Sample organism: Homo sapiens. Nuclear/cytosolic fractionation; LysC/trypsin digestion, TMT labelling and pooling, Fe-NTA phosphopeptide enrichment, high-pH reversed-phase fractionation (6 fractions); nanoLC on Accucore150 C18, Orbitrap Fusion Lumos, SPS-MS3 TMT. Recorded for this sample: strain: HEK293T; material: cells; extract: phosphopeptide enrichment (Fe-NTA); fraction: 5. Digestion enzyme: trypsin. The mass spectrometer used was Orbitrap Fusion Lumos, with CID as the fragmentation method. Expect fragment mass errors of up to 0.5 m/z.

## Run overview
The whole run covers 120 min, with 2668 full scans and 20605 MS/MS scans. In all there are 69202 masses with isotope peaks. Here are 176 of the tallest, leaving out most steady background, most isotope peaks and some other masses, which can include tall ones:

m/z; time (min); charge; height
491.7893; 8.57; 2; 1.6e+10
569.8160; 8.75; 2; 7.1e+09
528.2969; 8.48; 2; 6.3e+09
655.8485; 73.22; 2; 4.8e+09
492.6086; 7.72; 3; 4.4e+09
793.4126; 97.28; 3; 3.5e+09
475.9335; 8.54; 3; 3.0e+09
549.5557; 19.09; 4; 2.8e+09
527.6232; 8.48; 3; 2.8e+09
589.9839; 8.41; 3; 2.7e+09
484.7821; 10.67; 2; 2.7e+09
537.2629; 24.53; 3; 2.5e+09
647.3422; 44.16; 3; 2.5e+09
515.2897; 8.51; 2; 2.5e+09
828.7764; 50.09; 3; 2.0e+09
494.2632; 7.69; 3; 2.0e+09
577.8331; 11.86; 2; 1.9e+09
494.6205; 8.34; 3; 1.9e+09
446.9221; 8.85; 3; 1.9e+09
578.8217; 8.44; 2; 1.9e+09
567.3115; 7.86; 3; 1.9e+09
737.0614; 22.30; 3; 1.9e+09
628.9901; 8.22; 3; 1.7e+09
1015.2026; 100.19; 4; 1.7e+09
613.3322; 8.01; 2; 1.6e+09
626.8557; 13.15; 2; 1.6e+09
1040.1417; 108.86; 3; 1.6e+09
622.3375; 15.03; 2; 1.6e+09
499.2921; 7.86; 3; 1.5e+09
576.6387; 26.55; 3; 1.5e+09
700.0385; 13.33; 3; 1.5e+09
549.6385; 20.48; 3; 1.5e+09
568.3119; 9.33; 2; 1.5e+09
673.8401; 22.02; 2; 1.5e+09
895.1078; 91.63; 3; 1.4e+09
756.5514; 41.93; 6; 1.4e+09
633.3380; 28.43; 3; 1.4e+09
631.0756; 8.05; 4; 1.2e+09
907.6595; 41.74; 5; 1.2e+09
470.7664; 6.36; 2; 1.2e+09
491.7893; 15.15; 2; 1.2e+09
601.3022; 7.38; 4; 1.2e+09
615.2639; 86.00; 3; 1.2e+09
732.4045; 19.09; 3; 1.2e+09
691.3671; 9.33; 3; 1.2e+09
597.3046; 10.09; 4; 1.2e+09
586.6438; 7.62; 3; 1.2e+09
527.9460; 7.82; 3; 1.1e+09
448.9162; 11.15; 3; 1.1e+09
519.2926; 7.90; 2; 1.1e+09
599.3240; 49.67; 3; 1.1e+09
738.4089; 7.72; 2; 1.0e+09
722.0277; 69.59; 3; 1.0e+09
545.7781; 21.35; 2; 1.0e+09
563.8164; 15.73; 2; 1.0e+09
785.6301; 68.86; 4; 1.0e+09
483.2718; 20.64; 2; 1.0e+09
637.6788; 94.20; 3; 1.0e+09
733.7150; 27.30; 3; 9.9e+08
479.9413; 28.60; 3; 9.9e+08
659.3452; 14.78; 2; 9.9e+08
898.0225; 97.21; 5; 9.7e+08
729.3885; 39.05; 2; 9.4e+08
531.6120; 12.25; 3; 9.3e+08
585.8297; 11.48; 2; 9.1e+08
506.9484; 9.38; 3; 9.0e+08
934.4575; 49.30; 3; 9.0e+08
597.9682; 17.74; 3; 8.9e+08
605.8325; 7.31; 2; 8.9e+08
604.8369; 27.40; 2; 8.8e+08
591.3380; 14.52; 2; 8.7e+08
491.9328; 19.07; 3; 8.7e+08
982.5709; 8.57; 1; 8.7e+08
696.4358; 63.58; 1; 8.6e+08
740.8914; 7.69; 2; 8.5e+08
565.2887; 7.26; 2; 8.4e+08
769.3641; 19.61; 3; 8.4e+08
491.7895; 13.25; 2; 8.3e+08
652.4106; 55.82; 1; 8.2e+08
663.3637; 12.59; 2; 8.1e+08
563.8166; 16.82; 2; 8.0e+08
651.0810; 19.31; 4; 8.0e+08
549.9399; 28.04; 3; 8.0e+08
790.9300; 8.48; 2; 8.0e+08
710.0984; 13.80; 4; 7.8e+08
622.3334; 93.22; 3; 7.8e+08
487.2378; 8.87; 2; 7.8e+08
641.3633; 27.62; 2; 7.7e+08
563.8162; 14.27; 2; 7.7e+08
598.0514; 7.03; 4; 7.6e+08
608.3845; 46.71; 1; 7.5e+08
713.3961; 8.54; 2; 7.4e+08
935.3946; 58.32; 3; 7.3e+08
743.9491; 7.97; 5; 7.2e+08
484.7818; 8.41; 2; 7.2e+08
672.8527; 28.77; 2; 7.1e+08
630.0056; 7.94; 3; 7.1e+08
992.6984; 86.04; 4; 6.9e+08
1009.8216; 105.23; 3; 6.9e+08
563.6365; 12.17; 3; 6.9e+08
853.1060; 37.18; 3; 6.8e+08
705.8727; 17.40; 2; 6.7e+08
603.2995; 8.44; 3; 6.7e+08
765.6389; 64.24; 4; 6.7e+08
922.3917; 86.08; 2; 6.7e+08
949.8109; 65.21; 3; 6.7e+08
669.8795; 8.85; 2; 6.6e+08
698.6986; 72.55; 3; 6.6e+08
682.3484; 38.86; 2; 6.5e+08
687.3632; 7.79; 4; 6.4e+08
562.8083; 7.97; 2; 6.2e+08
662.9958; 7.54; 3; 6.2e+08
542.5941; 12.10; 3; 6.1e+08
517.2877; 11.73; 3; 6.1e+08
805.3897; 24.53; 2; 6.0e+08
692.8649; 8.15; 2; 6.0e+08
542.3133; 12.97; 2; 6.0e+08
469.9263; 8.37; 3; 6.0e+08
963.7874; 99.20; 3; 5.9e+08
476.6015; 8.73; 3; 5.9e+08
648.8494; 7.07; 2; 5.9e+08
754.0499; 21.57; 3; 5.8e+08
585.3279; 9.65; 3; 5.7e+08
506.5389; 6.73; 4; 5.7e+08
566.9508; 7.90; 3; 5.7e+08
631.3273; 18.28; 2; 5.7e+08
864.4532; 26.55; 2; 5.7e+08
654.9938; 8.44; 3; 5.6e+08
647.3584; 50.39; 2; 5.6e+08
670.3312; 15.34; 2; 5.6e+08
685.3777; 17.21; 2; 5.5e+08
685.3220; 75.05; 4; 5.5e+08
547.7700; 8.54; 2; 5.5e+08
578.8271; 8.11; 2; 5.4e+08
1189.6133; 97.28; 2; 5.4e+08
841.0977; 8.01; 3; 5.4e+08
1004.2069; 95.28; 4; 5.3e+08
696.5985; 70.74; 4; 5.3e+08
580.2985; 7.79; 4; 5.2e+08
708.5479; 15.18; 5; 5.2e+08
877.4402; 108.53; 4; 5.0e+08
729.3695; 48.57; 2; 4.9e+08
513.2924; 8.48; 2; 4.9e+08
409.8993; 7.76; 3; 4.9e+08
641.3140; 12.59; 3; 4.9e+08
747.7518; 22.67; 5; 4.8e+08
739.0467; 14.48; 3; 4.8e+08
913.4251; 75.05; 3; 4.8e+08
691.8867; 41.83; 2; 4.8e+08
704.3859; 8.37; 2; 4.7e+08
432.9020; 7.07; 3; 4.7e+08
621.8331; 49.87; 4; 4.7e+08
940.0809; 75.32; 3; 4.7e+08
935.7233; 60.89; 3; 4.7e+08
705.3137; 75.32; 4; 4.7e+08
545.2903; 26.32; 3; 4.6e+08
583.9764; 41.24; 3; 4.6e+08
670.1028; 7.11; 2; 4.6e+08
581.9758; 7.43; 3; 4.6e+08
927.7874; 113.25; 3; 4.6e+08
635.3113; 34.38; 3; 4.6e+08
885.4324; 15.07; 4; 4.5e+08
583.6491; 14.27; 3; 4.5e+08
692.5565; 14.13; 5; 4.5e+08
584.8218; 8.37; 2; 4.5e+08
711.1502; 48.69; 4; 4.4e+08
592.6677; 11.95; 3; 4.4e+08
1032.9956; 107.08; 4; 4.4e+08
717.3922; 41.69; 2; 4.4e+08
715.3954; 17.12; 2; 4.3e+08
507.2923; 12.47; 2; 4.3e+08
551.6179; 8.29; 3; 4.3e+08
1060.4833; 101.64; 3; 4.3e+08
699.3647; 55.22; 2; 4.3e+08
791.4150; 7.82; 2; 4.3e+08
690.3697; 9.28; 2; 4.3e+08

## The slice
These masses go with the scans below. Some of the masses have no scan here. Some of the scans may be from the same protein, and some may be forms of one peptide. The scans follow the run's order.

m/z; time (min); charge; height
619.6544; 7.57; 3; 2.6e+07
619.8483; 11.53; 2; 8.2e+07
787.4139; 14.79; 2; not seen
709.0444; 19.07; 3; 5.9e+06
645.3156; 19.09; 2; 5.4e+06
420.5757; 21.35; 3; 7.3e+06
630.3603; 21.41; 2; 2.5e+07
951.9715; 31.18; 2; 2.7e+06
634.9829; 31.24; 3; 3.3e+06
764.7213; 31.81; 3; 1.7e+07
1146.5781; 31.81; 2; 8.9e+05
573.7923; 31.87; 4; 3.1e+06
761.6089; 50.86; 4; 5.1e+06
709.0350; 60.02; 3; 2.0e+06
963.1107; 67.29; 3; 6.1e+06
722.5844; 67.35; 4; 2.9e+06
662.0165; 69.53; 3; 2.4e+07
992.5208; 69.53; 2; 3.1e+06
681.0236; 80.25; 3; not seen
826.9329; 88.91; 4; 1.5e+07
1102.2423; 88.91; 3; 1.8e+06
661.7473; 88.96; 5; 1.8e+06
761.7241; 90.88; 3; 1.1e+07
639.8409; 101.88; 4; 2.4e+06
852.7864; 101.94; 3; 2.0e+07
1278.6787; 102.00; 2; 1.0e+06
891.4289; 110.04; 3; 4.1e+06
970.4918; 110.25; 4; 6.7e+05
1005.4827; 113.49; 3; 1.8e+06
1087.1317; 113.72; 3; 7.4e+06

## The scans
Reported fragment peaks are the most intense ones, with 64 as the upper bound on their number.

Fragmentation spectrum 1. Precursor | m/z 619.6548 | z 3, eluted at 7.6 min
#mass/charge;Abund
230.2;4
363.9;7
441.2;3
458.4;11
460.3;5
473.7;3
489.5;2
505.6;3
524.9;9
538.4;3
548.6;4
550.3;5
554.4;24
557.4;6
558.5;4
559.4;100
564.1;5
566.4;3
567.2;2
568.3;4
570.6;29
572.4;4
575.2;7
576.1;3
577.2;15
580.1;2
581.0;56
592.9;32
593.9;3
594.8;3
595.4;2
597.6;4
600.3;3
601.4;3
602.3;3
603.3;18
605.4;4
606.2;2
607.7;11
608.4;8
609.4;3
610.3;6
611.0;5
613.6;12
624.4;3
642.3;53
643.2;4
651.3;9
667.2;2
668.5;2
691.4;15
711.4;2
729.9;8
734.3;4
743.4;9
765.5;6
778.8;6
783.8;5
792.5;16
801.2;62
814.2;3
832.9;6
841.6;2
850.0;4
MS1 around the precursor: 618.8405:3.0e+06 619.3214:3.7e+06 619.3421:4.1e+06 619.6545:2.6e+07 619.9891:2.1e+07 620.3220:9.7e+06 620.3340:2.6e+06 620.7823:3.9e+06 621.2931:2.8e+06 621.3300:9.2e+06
Putative IDs:
  [TMT6plex]-ASSSK[TMT6plex]ES[Phospho]PSPSVR | 99%
Protein: Coiled-coil and C2 domain-containing protein 1B (CC2D1B, Q5T0F9)
Matched peaks:
y(4) 458.4
y(6) 642.3
b(6)++ 524.9
b(11)++ 792.5
y(7)-H3PO4 711.4
b(7)-H3PO4++ 559.4
b(9)-H3PO4++ 651.3
b(9)-H2O++ 691.4
b(11)-H3PO4++ 743.4
prec-H2O+++ 613.6
y(6) 13C 643.2

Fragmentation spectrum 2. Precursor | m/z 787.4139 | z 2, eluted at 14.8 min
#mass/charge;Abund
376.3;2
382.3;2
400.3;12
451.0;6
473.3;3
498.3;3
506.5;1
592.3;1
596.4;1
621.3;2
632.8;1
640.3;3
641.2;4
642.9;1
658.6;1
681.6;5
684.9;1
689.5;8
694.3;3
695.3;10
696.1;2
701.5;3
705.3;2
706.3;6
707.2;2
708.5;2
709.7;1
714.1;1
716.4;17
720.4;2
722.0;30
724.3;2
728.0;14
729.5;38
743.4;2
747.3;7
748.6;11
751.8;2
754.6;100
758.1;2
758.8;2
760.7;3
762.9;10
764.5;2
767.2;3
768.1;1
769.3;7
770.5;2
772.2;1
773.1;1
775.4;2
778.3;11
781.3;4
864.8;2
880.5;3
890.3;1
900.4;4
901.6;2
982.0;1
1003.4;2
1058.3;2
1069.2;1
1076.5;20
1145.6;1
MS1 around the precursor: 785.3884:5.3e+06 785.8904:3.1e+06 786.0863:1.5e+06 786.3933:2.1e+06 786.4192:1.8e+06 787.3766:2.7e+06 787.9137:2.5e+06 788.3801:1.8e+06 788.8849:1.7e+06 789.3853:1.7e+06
Putative IDs:
  [TMT6plex]-TS[Phospho]PVVSGSSSK[TMT6plex] | 95%
Protein: Centrosomal protein of 170 kDa (CEP170, Q5SW79)
Matched peaks:
y(1) 376.3
y(6) 781.3
y(9) 1076.5
b(2) 498.3
y(6)-NH3 764.5
y(10)-H3PO4 1145.6
b(2)-H3PO4 400.3
b(4)-H3PO4 596.4
b(5)-H3PO4 695.3
prec-H2O++ 778.3

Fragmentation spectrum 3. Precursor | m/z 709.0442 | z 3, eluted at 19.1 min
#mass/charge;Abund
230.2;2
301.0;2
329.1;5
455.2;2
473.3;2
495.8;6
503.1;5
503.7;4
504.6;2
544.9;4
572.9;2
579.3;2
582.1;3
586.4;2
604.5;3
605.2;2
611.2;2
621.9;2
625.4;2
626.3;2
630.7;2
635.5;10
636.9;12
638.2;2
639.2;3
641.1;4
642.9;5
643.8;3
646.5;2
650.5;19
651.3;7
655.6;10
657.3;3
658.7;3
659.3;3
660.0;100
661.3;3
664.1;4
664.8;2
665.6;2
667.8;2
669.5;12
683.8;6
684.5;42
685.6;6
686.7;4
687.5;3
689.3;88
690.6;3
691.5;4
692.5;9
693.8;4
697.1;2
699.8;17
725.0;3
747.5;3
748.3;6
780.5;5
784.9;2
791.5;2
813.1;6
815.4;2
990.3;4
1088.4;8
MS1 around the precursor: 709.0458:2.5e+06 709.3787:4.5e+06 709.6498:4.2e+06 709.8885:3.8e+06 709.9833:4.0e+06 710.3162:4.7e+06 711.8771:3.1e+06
Putative IDs:
  [TMT6plex]-ELAGQSRAEPASS[Phospho]RK[TMT6plex] | 15%
  [TMT6plex]-ELAGQSRAEPAS[Phospho]SRK[TMT6plex] | 15%
  something unlisted | 70%
Same sequence; the site is what is uncertain.
Protein: Ladinin-1 (LAD1, O00515), if the peptide is right
Matched peaks for the first candidate:
y(9)++ 655.6
y(10)++ 699.8
b(6) 815.4
b(9)++ 586.4
y(10)-H3PO4++ 650.5
b(13)-H3PO4++ 748.3

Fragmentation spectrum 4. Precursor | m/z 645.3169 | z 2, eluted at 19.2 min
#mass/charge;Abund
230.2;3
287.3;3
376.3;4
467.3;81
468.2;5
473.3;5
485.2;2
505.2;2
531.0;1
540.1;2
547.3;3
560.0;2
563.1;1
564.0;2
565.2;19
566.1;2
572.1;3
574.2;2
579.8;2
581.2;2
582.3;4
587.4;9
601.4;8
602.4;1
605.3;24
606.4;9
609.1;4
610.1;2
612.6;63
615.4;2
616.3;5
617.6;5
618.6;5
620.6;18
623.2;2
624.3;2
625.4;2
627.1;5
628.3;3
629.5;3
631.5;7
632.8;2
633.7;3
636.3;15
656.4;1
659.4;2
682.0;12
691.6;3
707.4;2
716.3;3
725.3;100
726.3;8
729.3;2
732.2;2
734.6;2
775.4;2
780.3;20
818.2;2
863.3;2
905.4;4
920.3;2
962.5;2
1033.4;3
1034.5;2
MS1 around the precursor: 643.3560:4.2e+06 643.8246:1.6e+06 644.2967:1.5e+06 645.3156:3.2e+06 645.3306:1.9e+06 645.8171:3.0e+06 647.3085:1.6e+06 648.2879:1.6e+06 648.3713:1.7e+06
Putative IDs:
  [TMT6plex]-GPT[Phospho]PPAMGPR | 99%
Protein: MAP7 domain-containing protein 1 (MAP7D1, Q3KQU3)
Matched peaks:
y(7) 725.3
b(1) 287.3
b(3) 565.2
y(9)-H3PO4 905.4
b(3)-H3PO4 467.3
b(3)-H2O 547.3
b(7)-H3PO4 863.3
prec-H2O++ 636.3
b(3)-H3PO4 13C 468.2
b(3) 13C 566.1
y(7) 13C 726.3

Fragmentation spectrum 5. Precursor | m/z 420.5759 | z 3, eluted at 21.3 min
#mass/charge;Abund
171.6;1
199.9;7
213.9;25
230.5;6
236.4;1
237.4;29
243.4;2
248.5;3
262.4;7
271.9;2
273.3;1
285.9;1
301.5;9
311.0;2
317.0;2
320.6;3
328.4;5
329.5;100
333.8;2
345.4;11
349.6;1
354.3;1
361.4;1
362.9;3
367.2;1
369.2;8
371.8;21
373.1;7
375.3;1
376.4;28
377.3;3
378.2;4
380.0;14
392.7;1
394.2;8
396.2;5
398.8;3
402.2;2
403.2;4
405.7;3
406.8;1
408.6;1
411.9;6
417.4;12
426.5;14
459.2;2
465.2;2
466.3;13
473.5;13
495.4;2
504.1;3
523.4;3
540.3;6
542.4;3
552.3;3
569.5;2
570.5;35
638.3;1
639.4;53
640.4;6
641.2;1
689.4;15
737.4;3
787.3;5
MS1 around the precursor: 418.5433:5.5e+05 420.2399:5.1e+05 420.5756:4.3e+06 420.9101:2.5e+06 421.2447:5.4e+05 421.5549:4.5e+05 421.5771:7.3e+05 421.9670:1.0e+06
Putative IDs:
  [TMT6plex]-VPPPS[Phospho]PK[TMT6plex] | 99%
Protein: ATPase family AAA domain-containing protein 5 (ATAD5, Q96QE3)
Matched peaks:
y(1) 376.4
y(2) 473.5
y(2)++ 237.4
y(4) 737.4
y(6)++ 466.3
b(1) 329.5
b(2) 426.5
b(2)++ 213.9
b(3) 523.4
b(4)++ 311.0
y(3)-H3PO4 542.4
y(6)-H3PO4++ 417.4
b(5)-H3PO4++ 345.4
y(1) 13C 377.3

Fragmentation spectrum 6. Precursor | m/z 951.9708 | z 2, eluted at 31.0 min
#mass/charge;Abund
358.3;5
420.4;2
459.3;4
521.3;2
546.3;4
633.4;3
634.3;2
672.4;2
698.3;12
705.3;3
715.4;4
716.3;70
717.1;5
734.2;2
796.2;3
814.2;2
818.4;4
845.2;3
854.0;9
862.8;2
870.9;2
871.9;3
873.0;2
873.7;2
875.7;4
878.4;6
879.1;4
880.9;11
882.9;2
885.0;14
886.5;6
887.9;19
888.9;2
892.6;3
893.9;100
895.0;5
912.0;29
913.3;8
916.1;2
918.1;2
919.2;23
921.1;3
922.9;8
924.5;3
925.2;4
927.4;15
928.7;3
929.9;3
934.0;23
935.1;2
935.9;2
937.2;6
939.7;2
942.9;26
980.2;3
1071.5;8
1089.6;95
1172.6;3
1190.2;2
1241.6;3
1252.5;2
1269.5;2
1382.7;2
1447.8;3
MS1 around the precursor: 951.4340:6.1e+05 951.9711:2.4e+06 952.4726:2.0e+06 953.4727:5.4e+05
Putative IDs:
  [TMT6plex]-QTSST[Phospho]PSSLALTSASR | 65%
  [TMT6plex]-QTSSTPSS[Phospho]LALTSASR | 15%
  [TMT6plex]-QTSSTPS[Phospho]SLALTSASR | 10%
  [TMT6plex]-QTSS[Phospho]TPSSLALTSASR | 5%
Same sequence; the site is what is uncertain.
Protein: Centrosomal protein of 170 kDa (CEP170, Q5SW79)
Matched peaks for the first candidate:
y(5) 521.3
y(7) 705.3
y(8) 818.4
y(11) 1089.6
b(1) 358.3
b(2) 459.3
b(3) 546.3
b(4) 633.4
b(5) 814.2
b(10) 1269.5
b(11) 1382.7
y(11)-H2O 1071.5
y(12)-H3PO4 1172.6
y(15)-H3PO4 1447.8
b(5)-H3PO4 716.3
b(5)-H2O 796.2
a(10) 1241.6
prec-H2O++ 942.9
b(5)-H3PO4 13C 717.1

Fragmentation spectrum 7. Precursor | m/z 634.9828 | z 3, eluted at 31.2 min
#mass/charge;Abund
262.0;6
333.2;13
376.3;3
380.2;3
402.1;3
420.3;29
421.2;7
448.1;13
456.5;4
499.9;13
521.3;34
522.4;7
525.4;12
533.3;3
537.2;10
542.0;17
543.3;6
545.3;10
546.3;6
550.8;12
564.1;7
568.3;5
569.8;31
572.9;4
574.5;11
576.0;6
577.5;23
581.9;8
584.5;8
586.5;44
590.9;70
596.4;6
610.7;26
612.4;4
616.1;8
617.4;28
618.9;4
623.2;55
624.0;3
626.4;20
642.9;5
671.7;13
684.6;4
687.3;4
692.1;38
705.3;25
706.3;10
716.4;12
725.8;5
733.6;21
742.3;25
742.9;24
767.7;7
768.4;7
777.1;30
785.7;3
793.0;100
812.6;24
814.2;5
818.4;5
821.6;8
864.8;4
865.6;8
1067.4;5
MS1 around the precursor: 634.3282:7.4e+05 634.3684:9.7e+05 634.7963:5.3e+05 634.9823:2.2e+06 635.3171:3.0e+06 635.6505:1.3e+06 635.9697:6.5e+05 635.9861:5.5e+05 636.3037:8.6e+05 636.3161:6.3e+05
Putative IDs:
  [TMT6plex]-QTSS[Phospho]TPSSLALTSASR | 50%
  [TMT6plex]-QTSST[Phospho]PSSLALTSASR | 25%
  [TMT6plex]-QTS[Phospho]STPSSLALTSASR | 15%
  [TMT6plex]-QT[Phospho]SSTPSSLALTSASR | 5%
Same sequence; the site is what is uncertain.
Protein: Centrosomal protein of 170 kDa (CEP170, Q5SW79)
Matched peaks for the first candidate:
y(3) 333.2
y(4) 420.3
y(5) 521.3
y(7) 705.3
y(8) 818.4
y(11)++ 545.3
b(7)++ 499.9
b(8)++ 543.3
b(11)++ 692.1
b(12)++ 742.3
b(14)++ 821.6
y(6)-NH3 617.4
b(5)-H3PO4 716.4
b(9)-H3PO4++ 550.8
b(9)-H2O++ 590.9
b(10)-H3PO4++ 586.5
b(10)-H2O++ 626.4
b(11)-H3PO4++ 642.9
b(12)-H2O++ 733.6
b(13)-H2O++ 777.1
b(14)-H2O++ 812.6
y(4) 13C 421.2
y(5) 13C 522.4
y(7) 13C 706.3

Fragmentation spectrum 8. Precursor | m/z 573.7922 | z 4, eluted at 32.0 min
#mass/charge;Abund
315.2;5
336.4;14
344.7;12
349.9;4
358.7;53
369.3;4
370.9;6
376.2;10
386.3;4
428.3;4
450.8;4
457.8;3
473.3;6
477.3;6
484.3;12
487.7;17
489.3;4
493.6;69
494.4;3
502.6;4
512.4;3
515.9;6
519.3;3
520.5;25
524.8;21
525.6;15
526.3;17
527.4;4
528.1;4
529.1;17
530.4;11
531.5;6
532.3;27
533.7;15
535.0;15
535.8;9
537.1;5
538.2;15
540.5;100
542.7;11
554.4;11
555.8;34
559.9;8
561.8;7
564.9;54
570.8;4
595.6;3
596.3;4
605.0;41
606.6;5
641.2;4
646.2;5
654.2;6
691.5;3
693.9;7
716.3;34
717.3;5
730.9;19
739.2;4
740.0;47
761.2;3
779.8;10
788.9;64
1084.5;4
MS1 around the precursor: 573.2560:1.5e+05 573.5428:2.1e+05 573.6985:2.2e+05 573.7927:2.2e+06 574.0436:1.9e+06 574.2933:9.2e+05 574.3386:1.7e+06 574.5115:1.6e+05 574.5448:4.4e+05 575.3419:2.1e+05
Putative IDs:
  [TMT6plex]-SSQPSPTAVPASDS[Phospho]PPTK[TMT6plex] | 95%
Protein: MAP7 domain-containing protein 1 (MAP7D1, Q3KQU3)
Matched peaks:
y(1) 376.2
y(4)++ 336.4
y(9)++ 605.0
y(13)++ 788.9
b(3) 532.3
b(5) 716.3
b(5)++ 358.7
b(9) 1084.5
b(9)++ 542.7
y(5)-H3PO4++ 370.9
y(6)-H3PO4++ 428.3
y(9)-H3PO4++ 555.8
y(12)-H3PO4++ 691.5
b(2)-H2O 386.3
b(9)-H2O++ 533.7
y(13)-H3PO4++ or y(12)++ 740.0
b(5) 13C 717.3

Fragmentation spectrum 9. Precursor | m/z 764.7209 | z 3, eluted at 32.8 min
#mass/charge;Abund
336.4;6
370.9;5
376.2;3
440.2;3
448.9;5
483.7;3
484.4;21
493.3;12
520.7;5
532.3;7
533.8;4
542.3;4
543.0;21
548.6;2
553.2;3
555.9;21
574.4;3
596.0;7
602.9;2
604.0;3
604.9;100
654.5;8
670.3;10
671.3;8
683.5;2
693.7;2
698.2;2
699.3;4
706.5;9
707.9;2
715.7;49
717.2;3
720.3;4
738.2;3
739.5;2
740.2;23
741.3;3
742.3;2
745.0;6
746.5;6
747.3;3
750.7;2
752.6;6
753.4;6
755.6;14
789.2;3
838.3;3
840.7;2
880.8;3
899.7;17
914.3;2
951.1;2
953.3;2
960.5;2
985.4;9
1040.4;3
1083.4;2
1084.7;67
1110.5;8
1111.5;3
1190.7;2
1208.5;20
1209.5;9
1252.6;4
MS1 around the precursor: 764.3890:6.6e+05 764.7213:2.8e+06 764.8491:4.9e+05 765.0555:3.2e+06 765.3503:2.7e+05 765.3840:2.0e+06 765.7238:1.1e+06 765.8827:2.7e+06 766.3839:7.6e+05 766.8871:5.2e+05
Same neutral mass as scan 8, in a different charge state. Recurring here: that scan's b(3), b(9), b(9)++ and y(9)++.
Putative IDs:
  [TMT6plex]-SSQPSPTAVPASDS[Phospho]PPTK[TMT6plex] | 99%
Protein: MAP7 domain-containing protein 1 (MAP7D1, Q3KQU3)
Matched peaks:
y(3) 574.4
y(5) 838.3
y(6) 953.3
y(7) 1040.4
y(9) 1208.5
y(9)++ 604.9
y(15)++ 880.8
b(3) 532.3
b(7) 914.3
b(8) 985.4
b(8)++ 493.3
b(9) 1084.7
b(9)++ 543.0
b(11) 1252.6
b(12)++ 670.3
y(9)-H3PO4 1110.5
y(9)-H3PO4++ 555.9
b(5)-NH3 699.3
y(12)++ or y(13)-H3PO4++ 740.2
y(9) 13C 1209.5

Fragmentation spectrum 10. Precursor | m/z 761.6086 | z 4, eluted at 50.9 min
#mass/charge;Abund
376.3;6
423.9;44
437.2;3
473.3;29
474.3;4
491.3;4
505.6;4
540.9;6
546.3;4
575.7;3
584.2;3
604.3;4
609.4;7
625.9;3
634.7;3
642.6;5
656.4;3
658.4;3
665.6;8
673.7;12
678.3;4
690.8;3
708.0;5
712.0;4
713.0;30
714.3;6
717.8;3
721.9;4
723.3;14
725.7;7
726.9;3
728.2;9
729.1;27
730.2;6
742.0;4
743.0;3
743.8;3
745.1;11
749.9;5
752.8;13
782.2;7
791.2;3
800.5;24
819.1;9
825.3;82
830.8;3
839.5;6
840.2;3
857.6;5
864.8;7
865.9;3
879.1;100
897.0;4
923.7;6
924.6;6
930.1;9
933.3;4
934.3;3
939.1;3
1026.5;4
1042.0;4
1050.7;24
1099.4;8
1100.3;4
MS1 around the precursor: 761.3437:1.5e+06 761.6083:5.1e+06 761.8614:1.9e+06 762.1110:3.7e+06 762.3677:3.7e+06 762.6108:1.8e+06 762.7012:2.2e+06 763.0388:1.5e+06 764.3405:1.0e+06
Putative IDs:
  [TMT6plex]-RFPTDYASTSEDEFGSNRNS[Phospho]PK[TMT6plex] | 70%
  [TMT6plex]-RFPTDYASTSEDEFGS[Phospho]NRNSPK[TMT6plex] | 25%
Same sequence; the site is what is uncertain.
Protein: Centrosomal protein of 170 kDa (CEP170, Q5SW79)
Matched peaks for the first candidate:
y(1) 376.3
y(2) 473.3
y(10)++ 723.3
y(17)++ 1099.4
b(5)++ 423.9
b(12)++ 800.5
y(4)-H3PO4 656.4
y(17)-H3PO4++ 1050.7
b(20)-H3PO4+++ 825.3
y(2) 13C 474.3

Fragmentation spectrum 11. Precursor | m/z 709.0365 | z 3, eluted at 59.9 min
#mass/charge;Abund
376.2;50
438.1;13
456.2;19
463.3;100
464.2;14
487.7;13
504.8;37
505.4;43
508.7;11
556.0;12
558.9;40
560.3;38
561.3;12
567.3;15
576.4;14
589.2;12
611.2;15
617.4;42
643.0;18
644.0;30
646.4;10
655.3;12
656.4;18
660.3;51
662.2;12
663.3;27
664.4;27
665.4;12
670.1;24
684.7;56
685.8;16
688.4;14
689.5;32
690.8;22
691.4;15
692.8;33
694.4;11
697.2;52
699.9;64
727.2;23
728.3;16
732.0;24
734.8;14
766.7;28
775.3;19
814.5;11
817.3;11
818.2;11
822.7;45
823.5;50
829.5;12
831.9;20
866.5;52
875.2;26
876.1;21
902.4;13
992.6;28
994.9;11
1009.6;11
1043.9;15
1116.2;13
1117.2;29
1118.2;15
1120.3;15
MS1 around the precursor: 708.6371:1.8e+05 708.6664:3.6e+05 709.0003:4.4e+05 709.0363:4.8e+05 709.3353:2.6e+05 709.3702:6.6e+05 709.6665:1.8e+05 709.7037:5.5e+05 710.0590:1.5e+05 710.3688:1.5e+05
Putative IDs:
  [TMT6plex]-SPPS[Phospho]QSVQLNDSLSK[TMT6plex] | 40%
  [TMT6plex]-S[Phospho]PPSQSVQLNDSLSK[TMT6plex] | 35%
  [TMT6plex]-SPPSQS[Phospho]VQLNDSLSK[TMT6plex] | 15%
  something unlisted | 10%
Same sequence; the site is what is uncertain.
Protein: Kinesin-like protein KIF18A (KIF18A, Q8NI77)
Matched peaks for the first candidate:
y(1) 376.2
y(2) 463.3
y(3) 576.4
y(4) 663.3
y(8)++ 567.3
y(10)++ 660.3
b(7) 992.6
b(8) 1120.3
b(11)++ 732.0
b(12)++ 775.3
b(13)++ 831.9
y(4)-NH3 646.4
b(14)-H2O++ 866.5
y(2) 13C 464.2

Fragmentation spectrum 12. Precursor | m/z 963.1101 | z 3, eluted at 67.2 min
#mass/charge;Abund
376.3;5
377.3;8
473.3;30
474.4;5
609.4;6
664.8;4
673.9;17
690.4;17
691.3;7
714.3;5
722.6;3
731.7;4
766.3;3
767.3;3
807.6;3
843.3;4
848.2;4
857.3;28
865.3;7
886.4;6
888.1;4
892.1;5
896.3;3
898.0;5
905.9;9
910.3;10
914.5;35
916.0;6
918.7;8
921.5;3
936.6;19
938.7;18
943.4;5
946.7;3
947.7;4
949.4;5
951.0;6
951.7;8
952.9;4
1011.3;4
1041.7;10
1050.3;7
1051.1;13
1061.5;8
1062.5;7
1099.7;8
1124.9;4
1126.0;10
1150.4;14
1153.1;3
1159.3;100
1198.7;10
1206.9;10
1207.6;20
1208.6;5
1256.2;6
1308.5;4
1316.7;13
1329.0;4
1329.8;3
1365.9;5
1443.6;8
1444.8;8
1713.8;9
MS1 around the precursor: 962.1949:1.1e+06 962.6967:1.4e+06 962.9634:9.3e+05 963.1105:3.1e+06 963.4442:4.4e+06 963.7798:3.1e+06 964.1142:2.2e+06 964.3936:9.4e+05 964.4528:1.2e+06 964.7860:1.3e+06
Putative IDs:
  [TMT6plex]-FPTDYASTSEDEFGSNRNS[Phospho]PK[TMT6plex] | 95%
Protein: Centrosomal protein of 170 kDa (CEP170, Q5SW79)
Matched peaks:
y(1) 376.3
y(2) 473.3
y(5) 910.3
y(14)++ 938.7
y(17)++ 1099.7
y(20)++ 1256.2
b(1) 377.3
b(4) 690.4
b(10)++ 664.8
b(11) 1443.6
y(9)-H3PO4++ 609.4
y(10)-H3PO4++ 673.9
y(19)-H2O++ 1198.7
b(19)-H3PO4++ 1159.3
y(19)++ or b(20)-H3PO4++ 1207.6
b(4) 13C 691.3
b(11) 13C 1444.8

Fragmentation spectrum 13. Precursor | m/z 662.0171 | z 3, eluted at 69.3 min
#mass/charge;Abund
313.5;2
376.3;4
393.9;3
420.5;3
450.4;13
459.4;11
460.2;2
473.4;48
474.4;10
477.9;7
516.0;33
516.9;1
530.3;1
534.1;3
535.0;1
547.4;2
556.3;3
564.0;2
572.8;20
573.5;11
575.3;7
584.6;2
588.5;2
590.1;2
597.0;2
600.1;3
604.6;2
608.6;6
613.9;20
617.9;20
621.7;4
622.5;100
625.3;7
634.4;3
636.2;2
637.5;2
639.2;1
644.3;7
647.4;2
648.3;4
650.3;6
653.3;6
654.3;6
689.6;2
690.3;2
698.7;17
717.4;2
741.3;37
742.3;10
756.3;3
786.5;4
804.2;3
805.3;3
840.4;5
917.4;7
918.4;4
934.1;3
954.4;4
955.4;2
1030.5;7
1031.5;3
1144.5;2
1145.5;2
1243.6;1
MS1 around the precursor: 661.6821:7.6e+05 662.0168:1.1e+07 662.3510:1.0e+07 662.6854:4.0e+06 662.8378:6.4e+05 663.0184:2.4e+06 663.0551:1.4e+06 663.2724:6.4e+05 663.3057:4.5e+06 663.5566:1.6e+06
Putative IDs:
  [TMT6plex]-AESEASLLNVST[Phospho]PK[TMT6plex] | 98%
Protein: ATPase family AAA domain-containing protein 5 (ATAD5, Q96QE3)
Matched peaks:
y(1) 376.3
y(2) 473.4
y(4) 741.3
y(5) 840.4
y(6) 954.4
y(9)++ 634.4
b(6) 804.2
b(7) 917.4
b(7)++ 459.4
b(8) 1030.5
b(8)++ 516.0
b(9) 1144.5
b(9)++ 572.8
b(10) 1243.6
b(10)++ 622.5
y(3)-H3PO4 556.3
y(9)-H2O++ 625.3
b(7)-H2O++ 450.4
y(2) 13C 474.4
y(4) 13C 742.3
b(7) 13C 918.4
y(6) 13C 955.4
b(8) 13C 1031.5
b(9) 13C 1145.5

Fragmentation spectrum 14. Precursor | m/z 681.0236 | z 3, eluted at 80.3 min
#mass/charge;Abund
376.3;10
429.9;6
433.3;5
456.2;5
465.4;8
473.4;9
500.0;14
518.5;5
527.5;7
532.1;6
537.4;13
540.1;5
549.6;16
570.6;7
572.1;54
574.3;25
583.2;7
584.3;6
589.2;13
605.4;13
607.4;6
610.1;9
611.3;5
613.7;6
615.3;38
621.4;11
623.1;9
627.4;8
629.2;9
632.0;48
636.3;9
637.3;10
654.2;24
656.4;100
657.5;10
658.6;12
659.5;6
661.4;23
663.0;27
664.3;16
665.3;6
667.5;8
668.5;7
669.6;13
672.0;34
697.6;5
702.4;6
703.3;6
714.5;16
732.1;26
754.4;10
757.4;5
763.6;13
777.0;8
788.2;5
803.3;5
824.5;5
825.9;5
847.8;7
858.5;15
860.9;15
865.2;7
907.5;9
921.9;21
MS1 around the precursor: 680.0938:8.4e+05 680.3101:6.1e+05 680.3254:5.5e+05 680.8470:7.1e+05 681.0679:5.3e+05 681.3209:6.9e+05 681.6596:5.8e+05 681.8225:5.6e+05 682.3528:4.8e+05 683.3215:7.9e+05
Putative IDs: no peptide assigned

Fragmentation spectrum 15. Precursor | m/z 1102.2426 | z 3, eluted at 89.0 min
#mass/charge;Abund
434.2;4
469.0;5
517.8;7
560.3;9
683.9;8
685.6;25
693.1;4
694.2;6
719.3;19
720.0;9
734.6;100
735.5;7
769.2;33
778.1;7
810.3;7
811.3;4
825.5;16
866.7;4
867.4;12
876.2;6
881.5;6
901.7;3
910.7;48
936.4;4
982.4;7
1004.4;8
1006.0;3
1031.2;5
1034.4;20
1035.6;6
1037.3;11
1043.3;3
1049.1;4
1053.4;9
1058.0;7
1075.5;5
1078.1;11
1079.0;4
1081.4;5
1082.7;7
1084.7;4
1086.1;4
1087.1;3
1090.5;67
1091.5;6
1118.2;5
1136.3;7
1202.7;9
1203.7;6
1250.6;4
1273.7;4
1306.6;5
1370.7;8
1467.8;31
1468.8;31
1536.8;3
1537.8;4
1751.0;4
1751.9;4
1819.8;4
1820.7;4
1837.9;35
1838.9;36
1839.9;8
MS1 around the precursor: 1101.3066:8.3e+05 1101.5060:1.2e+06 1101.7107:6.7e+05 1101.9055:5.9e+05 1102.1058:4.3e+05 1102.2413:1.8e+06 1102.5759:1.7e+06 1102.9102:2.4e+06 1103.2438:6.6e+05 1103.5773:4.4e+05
Putative IDs:
  [TMT6plex]-EQPPAETPTDAAVLTSPPAPAPPVT[Phospho]PSK[TMT6plex] | 85%
  something unlisted | 15%
Protein: MAP7 domain-containing protein 1 (MAP7D1, Q3KQU3)
Matched peaks:
y(3) 560.3
y(7) 1034.4
y(7)++ 517.8
y(9) 1202.7
y(11) 1370.7
y(12) 1467.8
y(12)++ 734.6
y(13)++ 778.1
y(18)++ 1006.0
b(6) 881.5
b(7) 982.4
b(12)++ 719.3
b(14)++ 825.5
b(15) 1751.0
b(16) 1837.9
y(7)-H3PO4 936.4
y(13)-NH3 1537.8
b(16)-H2O++ 910.7
y(12)-H3PO4++ or y(11)++ 685.6
b(15)-H2O++ or b(15)-NH3++ 867.4
y(7) 13C 1035.6
y(12) 13C 1468.8
b(16) 13C 1838.9

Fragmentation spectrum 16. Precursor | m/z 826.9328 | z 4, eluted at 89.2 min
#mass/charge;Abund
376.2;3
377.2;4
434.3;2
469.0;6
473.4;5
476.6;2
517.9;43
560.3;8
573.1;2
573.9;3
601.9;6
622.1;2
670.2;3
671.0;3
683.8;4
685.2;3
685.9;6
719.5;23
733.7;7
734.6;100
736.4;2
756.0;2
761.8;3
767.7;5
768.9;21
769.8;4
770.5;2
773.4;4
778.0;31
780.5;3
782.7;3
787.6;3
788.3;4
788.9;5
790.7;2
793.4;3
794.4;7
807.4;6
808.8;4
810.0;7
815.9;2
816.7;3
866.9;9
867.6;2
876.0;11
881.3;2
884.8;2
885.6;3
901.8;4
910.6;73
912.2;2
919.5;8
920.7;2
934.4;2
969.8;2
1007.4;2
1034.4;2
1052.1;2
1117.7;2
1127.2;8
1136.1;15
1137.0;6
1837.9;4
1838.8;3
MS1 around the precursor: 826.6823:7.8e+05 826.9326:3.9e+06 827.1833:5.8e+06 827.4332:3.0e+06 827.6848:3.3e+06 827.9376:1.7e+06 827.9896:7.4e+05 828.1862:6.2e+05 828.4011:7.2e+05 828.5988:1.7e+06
The same neutral mass as scan 15, in a different charge state and at about the same time. The peaks in common include scan 15's b(6), b(12)++, b(16), y(3), y(7), y(7)++, y(12)++ and y(13)++.
Putative IDs:
  [TMT6plex]-EQPPAETPTDAAVLTSPPAPAPPVT[Phospho]PSK[TMT6plex] | 85%
  something unlisted | 15%
Protein: MAP7 domain-containing protein 1 (MAP7D1, Q3KQU3)
Matched peaks:
y(1) 376.2
y(3) 560.3
y(7) 1034.4
y(7)++ 517.9
y(9)++ 601.9
y(12)++ 734.6
y(13)++ 778.0
b(6) 881.3
b(12)++ 719.5
b(16) 1837.9
b(19)++ 1052.1
b(21)++ 1136.1
b(15)-H2O++ 866.9
b(16)-H2O++ 910.6
b(21)-H2O++ 1127.2
b(13)++ or y(13)-H2O++ 768.9
b(15)++ or y(15)-H2O++ 876.0
b(16) 13C 1838.8

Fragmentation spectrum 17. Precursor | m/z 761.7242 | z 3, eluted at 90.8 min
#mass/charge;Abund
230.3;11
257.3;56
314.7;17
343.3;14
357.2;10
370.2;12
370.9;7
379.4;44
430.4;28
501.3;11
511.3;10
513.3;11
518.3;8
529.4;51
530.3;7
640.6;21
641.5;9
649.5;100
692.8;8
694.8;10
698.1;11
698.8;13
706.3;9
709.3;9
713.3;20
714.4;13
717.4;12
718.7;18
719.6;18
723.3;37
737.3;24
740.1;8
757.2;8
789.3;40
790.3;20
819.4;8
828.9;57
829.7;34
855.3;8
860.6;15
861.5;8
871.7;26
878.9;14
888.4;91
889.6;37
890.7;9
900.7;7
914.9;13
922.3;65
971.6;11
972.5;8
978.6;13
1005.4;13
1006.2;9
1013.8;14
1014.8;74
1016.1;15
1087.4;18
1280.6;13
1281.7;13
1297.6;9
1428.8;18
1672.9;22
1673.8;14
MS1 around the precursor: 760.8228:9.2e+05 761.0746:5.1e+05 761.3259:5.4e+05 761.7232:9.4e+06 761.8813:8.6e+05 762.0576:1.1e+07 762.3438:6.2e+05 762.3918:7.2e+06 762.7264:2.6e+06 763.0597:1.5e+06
Putative IDs:
  [TMT6plex]-LSVPYVPQVTDEDRLS[Phospho]R | 99%
Protein: Protein EFR3 homolog A (EFR3A, Q14156)
Matched peaks:
y(6) 855.3
b(1) 343.3
b(2) 430.4
b(3) 529.4
b(5) 789.3
b(6) 888.4
b(11) 1428.8
b(13) 1672.9
b(14)++ 914.9
y(3)-H3PO4 357.2
y(4)-H3PO4 513.3
y(4)-H3PO4++ 257.3
y(5)-NH3 709.3
y(5)-H3PO4++ 314.7
y(6)-H3PO4 757.2
y(6)-H3PO4++ 379.4
y(10)-H2O 1280.6
y(11)-H3PO4 1297.6
y(16)-H3PO4++ 922.3
b(3)-H2O 511.3
a(3) 501.3
a(6) 860.6
y(11)-H3PO4++ or y(10)++ 649.5
y(11)++ or y(12)-H3PO4++ 698.8
b(3) 13C 530.3
b(5) 13C 790.3
y(10)-H2O 13C 1281.7
b(13) 13C 1673.8

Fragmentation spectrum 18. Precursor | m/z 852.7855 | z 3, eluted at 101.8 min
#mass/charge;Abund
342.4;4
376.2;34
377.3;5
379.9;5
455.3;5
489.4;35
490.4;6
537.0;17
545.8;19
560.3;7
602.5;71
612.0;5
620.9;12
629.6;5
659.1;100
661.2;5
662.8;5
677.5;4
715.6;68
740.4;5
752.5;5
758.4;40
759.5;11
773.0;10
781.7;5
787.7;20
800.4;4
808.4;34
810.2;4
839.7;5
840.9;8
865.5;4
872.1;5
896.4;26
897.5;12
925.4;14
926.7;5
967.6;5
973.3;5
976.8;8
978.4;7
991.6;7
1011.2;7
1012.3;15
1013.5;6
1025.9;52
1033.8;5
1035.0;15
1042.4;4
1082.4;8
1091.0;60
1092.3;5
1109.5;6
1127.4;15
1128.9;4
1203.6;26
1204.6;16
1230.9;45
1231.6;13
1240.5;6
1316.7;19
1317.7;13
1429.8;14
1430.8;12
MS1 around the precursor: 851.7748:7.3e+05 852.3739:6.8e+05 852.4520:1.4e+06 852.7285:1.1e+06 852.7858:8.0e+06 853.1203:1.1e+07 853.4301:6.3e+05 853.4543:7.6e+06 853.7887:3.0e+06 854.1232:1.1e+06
Putative IDs:
  [TMT6plex]-LSETEDSVIIIDSS[Phospho]PTALK[TMT6plex] | 95%
Protein: ATPase family AAA domain-containing protein 5 (ATAD5, Q96QE3)
Matched peaks:
y(1) 376.2
y(2) 489.4
y(3) 560.3
y(4) 661.2
y(5) 758.4
y(5)++ 379.9
y(6) 925.4
y(7) 1012.3
y(8) 1127.4
y(9) 1240.5
y(9)++ 620.9
y(10)++ 677.5
b(7) 991.6
b(8)++ 545.8
b(9) 1203.6
b(9)++ 602.5
b(10) 1316.7
b(10)++ 659.1
b(11) 1429.8
b(11)++ 715.6
b(12)++ 773.0
b(17)++ 1035.0
b(18)++ 1091.0
y(5)-H2O 740.4
y(8)-H2O 1109.5
b(18)-H2O++ or b(18)-NH3++ 1082.4
y(1) 13C 377.3
y(2) 13C 490.4
y(5) 13C 759.5
y(7) 13C 1013.5
b(9) 13C 1204.6
b(10) 13C 1317.7
b(11) 13C 1430.8

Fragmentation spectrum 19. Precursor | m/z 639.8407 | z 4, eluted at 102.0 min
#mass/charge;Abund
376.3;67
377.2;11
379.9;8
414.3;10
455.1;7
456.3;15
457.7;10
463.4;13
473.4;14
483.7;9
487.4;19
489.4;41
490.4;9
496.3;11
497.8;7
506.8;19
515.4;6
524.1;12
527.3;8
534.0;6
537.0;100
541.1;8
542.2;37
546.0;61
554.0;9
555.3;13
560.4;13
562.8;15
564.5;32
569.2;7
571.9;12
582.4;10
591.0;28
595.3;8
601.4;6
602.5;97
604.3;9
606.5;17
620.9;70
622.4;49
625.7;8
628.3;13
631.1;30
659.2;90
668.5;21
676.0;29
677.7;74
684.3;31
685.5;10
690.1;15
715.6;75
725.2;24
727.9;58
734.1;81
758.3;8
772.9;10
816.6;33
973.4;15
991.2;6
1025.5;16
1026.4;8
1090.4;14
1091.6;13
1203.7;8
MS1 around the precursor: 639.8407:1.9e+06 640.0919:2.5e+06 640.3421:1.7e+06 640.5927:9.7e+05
Same neutral mass as scan 18, at another charge and at about the same time. The peaks in common include that scan's b(12)++, y(1), y(2), y(3), y(5), y(5)++, y(9)++ and y(10)++.
Putative IDs:
  [TMT6plex]-LSETEDSVIIIDSS[Phospho]PTALK[TMT6plex] | 85%
  [TMT6plex]-LSETEDSVIIIDSSPT[Phospho]ALK[TMT6plex] | 15%
Same sequence; the site is what is uncertain.
Protein: ATPase family AAA domain-containing protein 5 (ATAD5, Q96QE3)
Matched peaks for the first candidate:
y(1) 376.3
y(2) 489.4
y(3) 560.4
y(5) 758.3
y(5)++ 379.9
y(6)++ 463.4
y(7)++ 506.8
y(8)++ 564.5
y(9)++ 620.9
y(10)++ 677.7
y(11)++ 734.1
b(8) 1090.4
b(9) 1203.7
b(9)++ 602.5
b(10)++ 659.2
b(11)++ 715.6
b(12)++ 772.9
b(13)++ 816.6
y(8)-H3PO4++ 515.4
y(9)-H3PO4++ 571.9
b(17)-H2O++ 1025.5
y(1) 13C 377.2
y(2) 13C 490.4

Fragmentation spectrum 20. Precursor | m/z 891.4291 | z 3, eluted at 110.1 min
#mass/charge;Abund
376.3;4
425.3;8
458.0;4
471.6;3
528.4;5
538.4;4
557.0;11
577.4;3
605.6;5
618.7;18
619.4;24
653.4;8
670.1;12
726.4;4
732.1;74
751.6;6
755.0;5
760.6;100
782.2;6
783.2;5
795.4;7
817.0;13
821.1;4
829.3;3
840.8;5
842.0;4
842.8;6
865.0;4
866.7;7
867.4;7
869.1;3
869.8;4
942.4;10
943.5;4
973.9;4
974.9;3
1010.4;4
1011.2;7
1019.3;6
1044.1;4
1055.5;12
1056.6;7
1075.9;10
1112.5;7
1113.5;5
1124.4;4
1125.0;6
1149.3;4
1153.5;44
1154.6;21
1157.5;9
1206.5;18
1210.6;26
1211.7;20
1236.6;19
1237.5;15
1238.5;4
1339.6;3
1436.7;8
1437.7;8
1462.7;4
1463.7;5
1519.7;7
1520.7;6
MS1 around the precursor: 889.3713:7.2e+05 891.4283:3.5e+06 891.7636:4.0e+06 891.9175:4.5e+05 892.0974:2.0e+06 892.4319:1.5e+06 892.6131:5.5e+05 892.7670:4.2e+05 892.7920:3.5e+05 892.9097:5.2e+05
Putative IDs:
  [TMT6plex]-PQTGLS[Phospho]FLGPEPEDLEDLYSR | 95%
Protein: 26S proteasome regulatory subunit 6B (PSMC4, P43686)
Matched peaks:
y(3) 425.3
y(5) 653.4
y(10) 1236.6
y(10)++ 618.7
y(12) 1462.7
y(12)++ 732.1
y(13) 1519.7
y(13)++ 760.6
y(14)++ 817.0
y(16)++ 973.9
b(5) 726.4
b(8) 1153.5
b(9) 1210.6
b(11) 1436.7
b(19)++ 1206.5
b(7)-H3PO4 942.4
b(8)-H3PO4 1055.5
b(9)-H3PO4++ 557.0
b(11)-H3PO4++ 670.1
b(18)-H3PO4++ 1075.9
b(19)-H3PO4++ 1157.5
b(7)-H3PO4 13C 943.5
b(8)-H3PO4 13C 1056.6
b(8) 13C 1154.6
b(9) 13C 1211.7
y(10) 13C 1237.5
b(11) 13C 1437.7
y(13) 13C 1520.7

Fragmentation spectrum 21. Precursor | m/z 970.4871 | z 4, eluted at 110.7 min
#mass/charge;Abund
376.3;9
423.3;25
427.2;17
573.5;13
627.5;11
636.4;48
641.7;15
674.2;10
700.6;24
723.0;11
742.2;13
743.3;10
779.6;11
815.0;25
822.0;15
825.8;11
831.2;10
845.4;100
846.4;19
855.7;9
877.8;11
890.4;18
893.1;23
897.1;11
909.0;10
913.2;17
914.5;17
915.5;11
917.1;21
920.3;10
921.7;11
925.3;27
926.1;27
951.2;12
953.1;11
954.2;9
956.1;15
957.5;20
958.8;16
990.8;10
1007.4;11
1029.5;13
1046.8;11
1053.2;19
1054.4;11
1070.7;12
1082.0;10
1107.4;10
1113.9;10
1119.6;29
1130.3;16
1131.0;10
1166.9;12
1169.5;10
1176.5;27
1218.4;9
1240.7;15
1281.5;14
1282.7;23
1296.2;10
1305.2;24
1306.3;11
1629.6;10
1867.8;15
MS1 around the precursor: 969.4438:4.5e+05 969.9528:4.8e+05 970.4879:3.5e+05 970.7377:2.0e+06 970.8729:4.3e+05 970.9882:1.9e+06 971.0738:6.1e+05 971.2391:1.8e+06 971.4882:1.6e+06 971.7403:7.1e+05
Putative IDs: unassigned

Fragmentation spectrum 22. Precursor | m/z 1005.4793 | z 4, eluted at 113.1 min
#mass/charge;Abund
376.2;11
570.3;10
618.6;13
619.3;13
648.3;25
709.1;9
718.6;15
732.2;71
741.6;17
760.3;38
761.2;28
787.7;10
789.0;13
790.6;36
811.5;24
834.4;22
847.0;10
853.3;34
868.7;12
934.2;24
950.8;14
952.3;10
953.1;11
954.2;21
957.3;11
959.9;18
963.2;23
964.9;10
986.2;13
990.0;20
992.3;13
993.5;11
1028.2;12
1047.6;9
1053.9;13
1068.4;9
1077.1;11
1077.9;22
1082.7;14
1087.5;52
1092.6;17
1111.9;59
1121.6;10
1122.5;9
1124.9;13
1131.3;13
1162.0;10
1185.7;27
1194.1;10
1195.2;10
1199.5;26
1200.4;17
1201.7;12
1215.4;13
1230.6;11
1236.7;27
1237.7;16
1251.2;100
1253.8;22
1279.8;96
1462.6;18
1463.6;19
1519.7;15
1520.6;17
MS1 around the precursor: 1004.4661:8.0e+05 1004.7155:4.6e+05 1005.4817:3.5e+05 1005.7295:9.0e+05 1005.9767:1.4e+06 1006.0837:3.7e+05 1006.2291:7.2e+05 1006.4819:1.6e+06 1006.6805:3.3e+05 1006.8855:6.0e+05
Putative IDs:
  [TMT6plex]-AQDEIPALS[Phospho]VSRPQT[Phospho]GLSFLGPEPEDLEDLYSR | 25%
  [TMT6plex]-AQDEIPALS[Phospho]VS[Phospho]RPQTGLSFLGPEPEDLEDLYSR | 20%
  [TMT6plex]-AQDEIPALSVS[Phospho]RPQT[Phospho]GLSFLGPEPEDLEDLYSR | 20%
  [TMT6plex]-AQDEIPALS[Phospho]VSRPQTGLS[Phospho]FLGPEPEDLEDLYSR | 10%
  something unlisted | 25%
Same sequence; the site is what is uncertain.
Protein: 26S proteasome regulatory subunit 6B (PSMC4, P43686), if the peptide is right
Matched peaks for the first candidate:
y(9)++ 570.3
y(10) 1236.7
y(12) 1462.6
y(12)++ 732.2
y(13) 1519.7
y(13)++ 760.3
y(16)++ 934.2
b(17)++ 1077.1
b(19)++ 1194.1
y(8)-NH3 993.5
b(17)-H3PO4++ 1028.2
b(15)++ or y(8)-H2O 992.3
b(18)-H2O++ or b(18)-NH3++ 1111.9
y(10) 13C 1237.7
y(12) 13C 1463.6
y(13) 13C 1520.6

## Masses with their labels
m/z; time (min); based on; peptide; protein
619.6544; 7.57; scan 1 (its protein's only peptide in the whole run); [TMT6plex]-ASSSK[TMT6plex]ES[Phospho]PSPSVR; CC2D1B (rests on one peptide)
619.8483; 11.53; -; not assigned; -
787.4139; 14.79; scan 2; [TMT6plex]-TS[Phospho]PVVSGSSSK[TMT6plex]; CEP170
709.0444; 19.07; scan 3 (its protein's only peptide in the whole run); [TMT6plex]-ELAGQSRAEPASS[Phospho]RK[TMT6plex] (only a guess); LAD1, if the peptide is right (rests on one peptide)
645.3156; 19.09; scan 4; [TMT6plex]-GPT[Phospho]PPAMGPR; MAP7D1
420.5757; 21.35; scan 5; [TMT6plex]-VPPPS[Phospho]PK[TMT6plex]; ATAD5
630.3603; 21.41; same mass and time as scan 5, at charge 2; [TMT6plex]-VPPPS[Phospho]PK[TMT6plex]; ATAD5
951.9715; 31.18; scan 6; [TMT6plex]-QTSST[Phospho]PSSLALTSASR (site uncertain); CEP170
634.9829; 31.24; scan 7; [TMT6plex]-QTSS[Phospho]TPSSLALTSASR (site uncertain); CEP170
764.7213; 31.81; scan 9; [TMT6plex]-SSQPSPTAVPASDS[Phospho]PPTK[TMT6plex]; MAP7D1
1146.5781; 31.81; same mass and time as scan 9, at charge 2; [TMT6plex]-SSQPSPTAVPASDS[Phospho]PPTK[TMT6plex]; MAP7D1
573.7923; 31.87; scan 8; [TMT6plex]-SSQPSPTAVPASDS[Phospho]PPTK[TMT6plex]; MAP7D1
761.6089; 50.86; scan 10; [TMT6plex]-RFPTDYASTSEDEFGSNRNS[Phospho]PK[TMT6plex] (site uncertain); CEP170
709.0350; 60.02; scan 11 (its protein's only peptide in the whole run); [TMT6plex]-SPPS[Phospho]QSVQLNDSLSK[TMT6plex] (site uncertain); KIF18A (rests on one peptide)
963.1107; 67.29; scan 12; [TMT6plex]-FPTDYASTSEDEFGSNRNS[Phospho]PK[TMT6plex]; CEP170
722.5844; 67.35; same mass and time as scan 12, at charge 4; [TMT6plex]-FPTDYASTSEDEFGSNRNS[Phospho]PK[TMT6plex]; CEP170
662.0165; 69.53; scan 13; [TMT6plex]-AESEASLLNVST[Phospho]PK[TMT6plex]; ATAD5
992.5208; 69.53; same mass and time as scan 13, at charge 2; [TMT6plex]-AESEASLLNVST[Phospho]PK[TMT6plex]; ATAD5
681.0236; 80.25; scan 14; not assigned; -
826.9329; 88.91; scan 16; [TMT6plex]-EQPPAETPTDAAVLTSPPAPAPPVT[Phospho]PSK[TMT6plex]; MAP7D1
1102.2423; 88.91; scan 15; [TMT6plex]-EQPPAETPTDAAVLTSPPAPAPPVT[Phospho]PSK[TMT6plex]; MAP7D1
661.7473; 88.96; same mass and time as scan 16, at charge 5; [TMT6plex]-EQPPAETPTDAAVLTSPPAPAPPVT[Phospho]PSK[TMT6plex]; MAP7D1
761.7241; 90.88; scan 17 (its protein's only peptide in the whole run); [TMT6plex]-LSVPYVPQVTDEDRLS[Phospho]R; EFR3A (rests on one peptide)
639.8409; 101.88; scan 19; [TMT6plex]-LSETEDSVIIIDSS[Phospho]PTALK[TMT6plex] (site uncertain); ATAD5
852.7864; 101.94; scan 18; [TMT6plex]-LSETEDSVIIIDSS[Phospho]PTALK[TMT6plex]; ATAD5
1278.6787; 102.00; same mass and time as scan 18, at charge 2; [TMT6plex]-LSETEDSVIIIDSS[Phospho]PTALK[TMT6plex]; ATAD5
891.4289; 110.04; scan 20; [TMT6plex]-PQTGLS[Phospho]FLGPEPEDLEDLYSR; PSMC4
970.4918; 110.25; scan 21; not assigned; -
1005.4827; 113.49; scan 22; [TMT6plex]-AQDEIPALS[Phospho]VSRPQT[Phospho]GLSFLGPEPEDLEDLYSR (only a guess); PSMC4, if the peptide is right
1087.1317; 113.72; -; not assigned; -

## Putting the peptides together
- Scans 2, 6, 7, 10 and 12: 4 peptides of Centrosomal protein of 170 kDa (CEP170, Q5SW79). These scans cover residues 859-874, 1078-1088 and 1232-1253 of its 1584 residues.
- Scans 4, 8, 9, 15 and 16: 3 peptides of MAP7 domain-containing protein 1 (MAP7D1, Q3KQU3). These scans cover residues 95-104, 112-129 and 561-588 of its 841 residues.
- Scans 5, 13, 18 and 19: 3 peptides of ATPase family AAA domain-containing protein 5 (ATAD5, Q96QE3). These scans cover residues 579-592, 743-761 and 1218-1224 of its 1844 residues.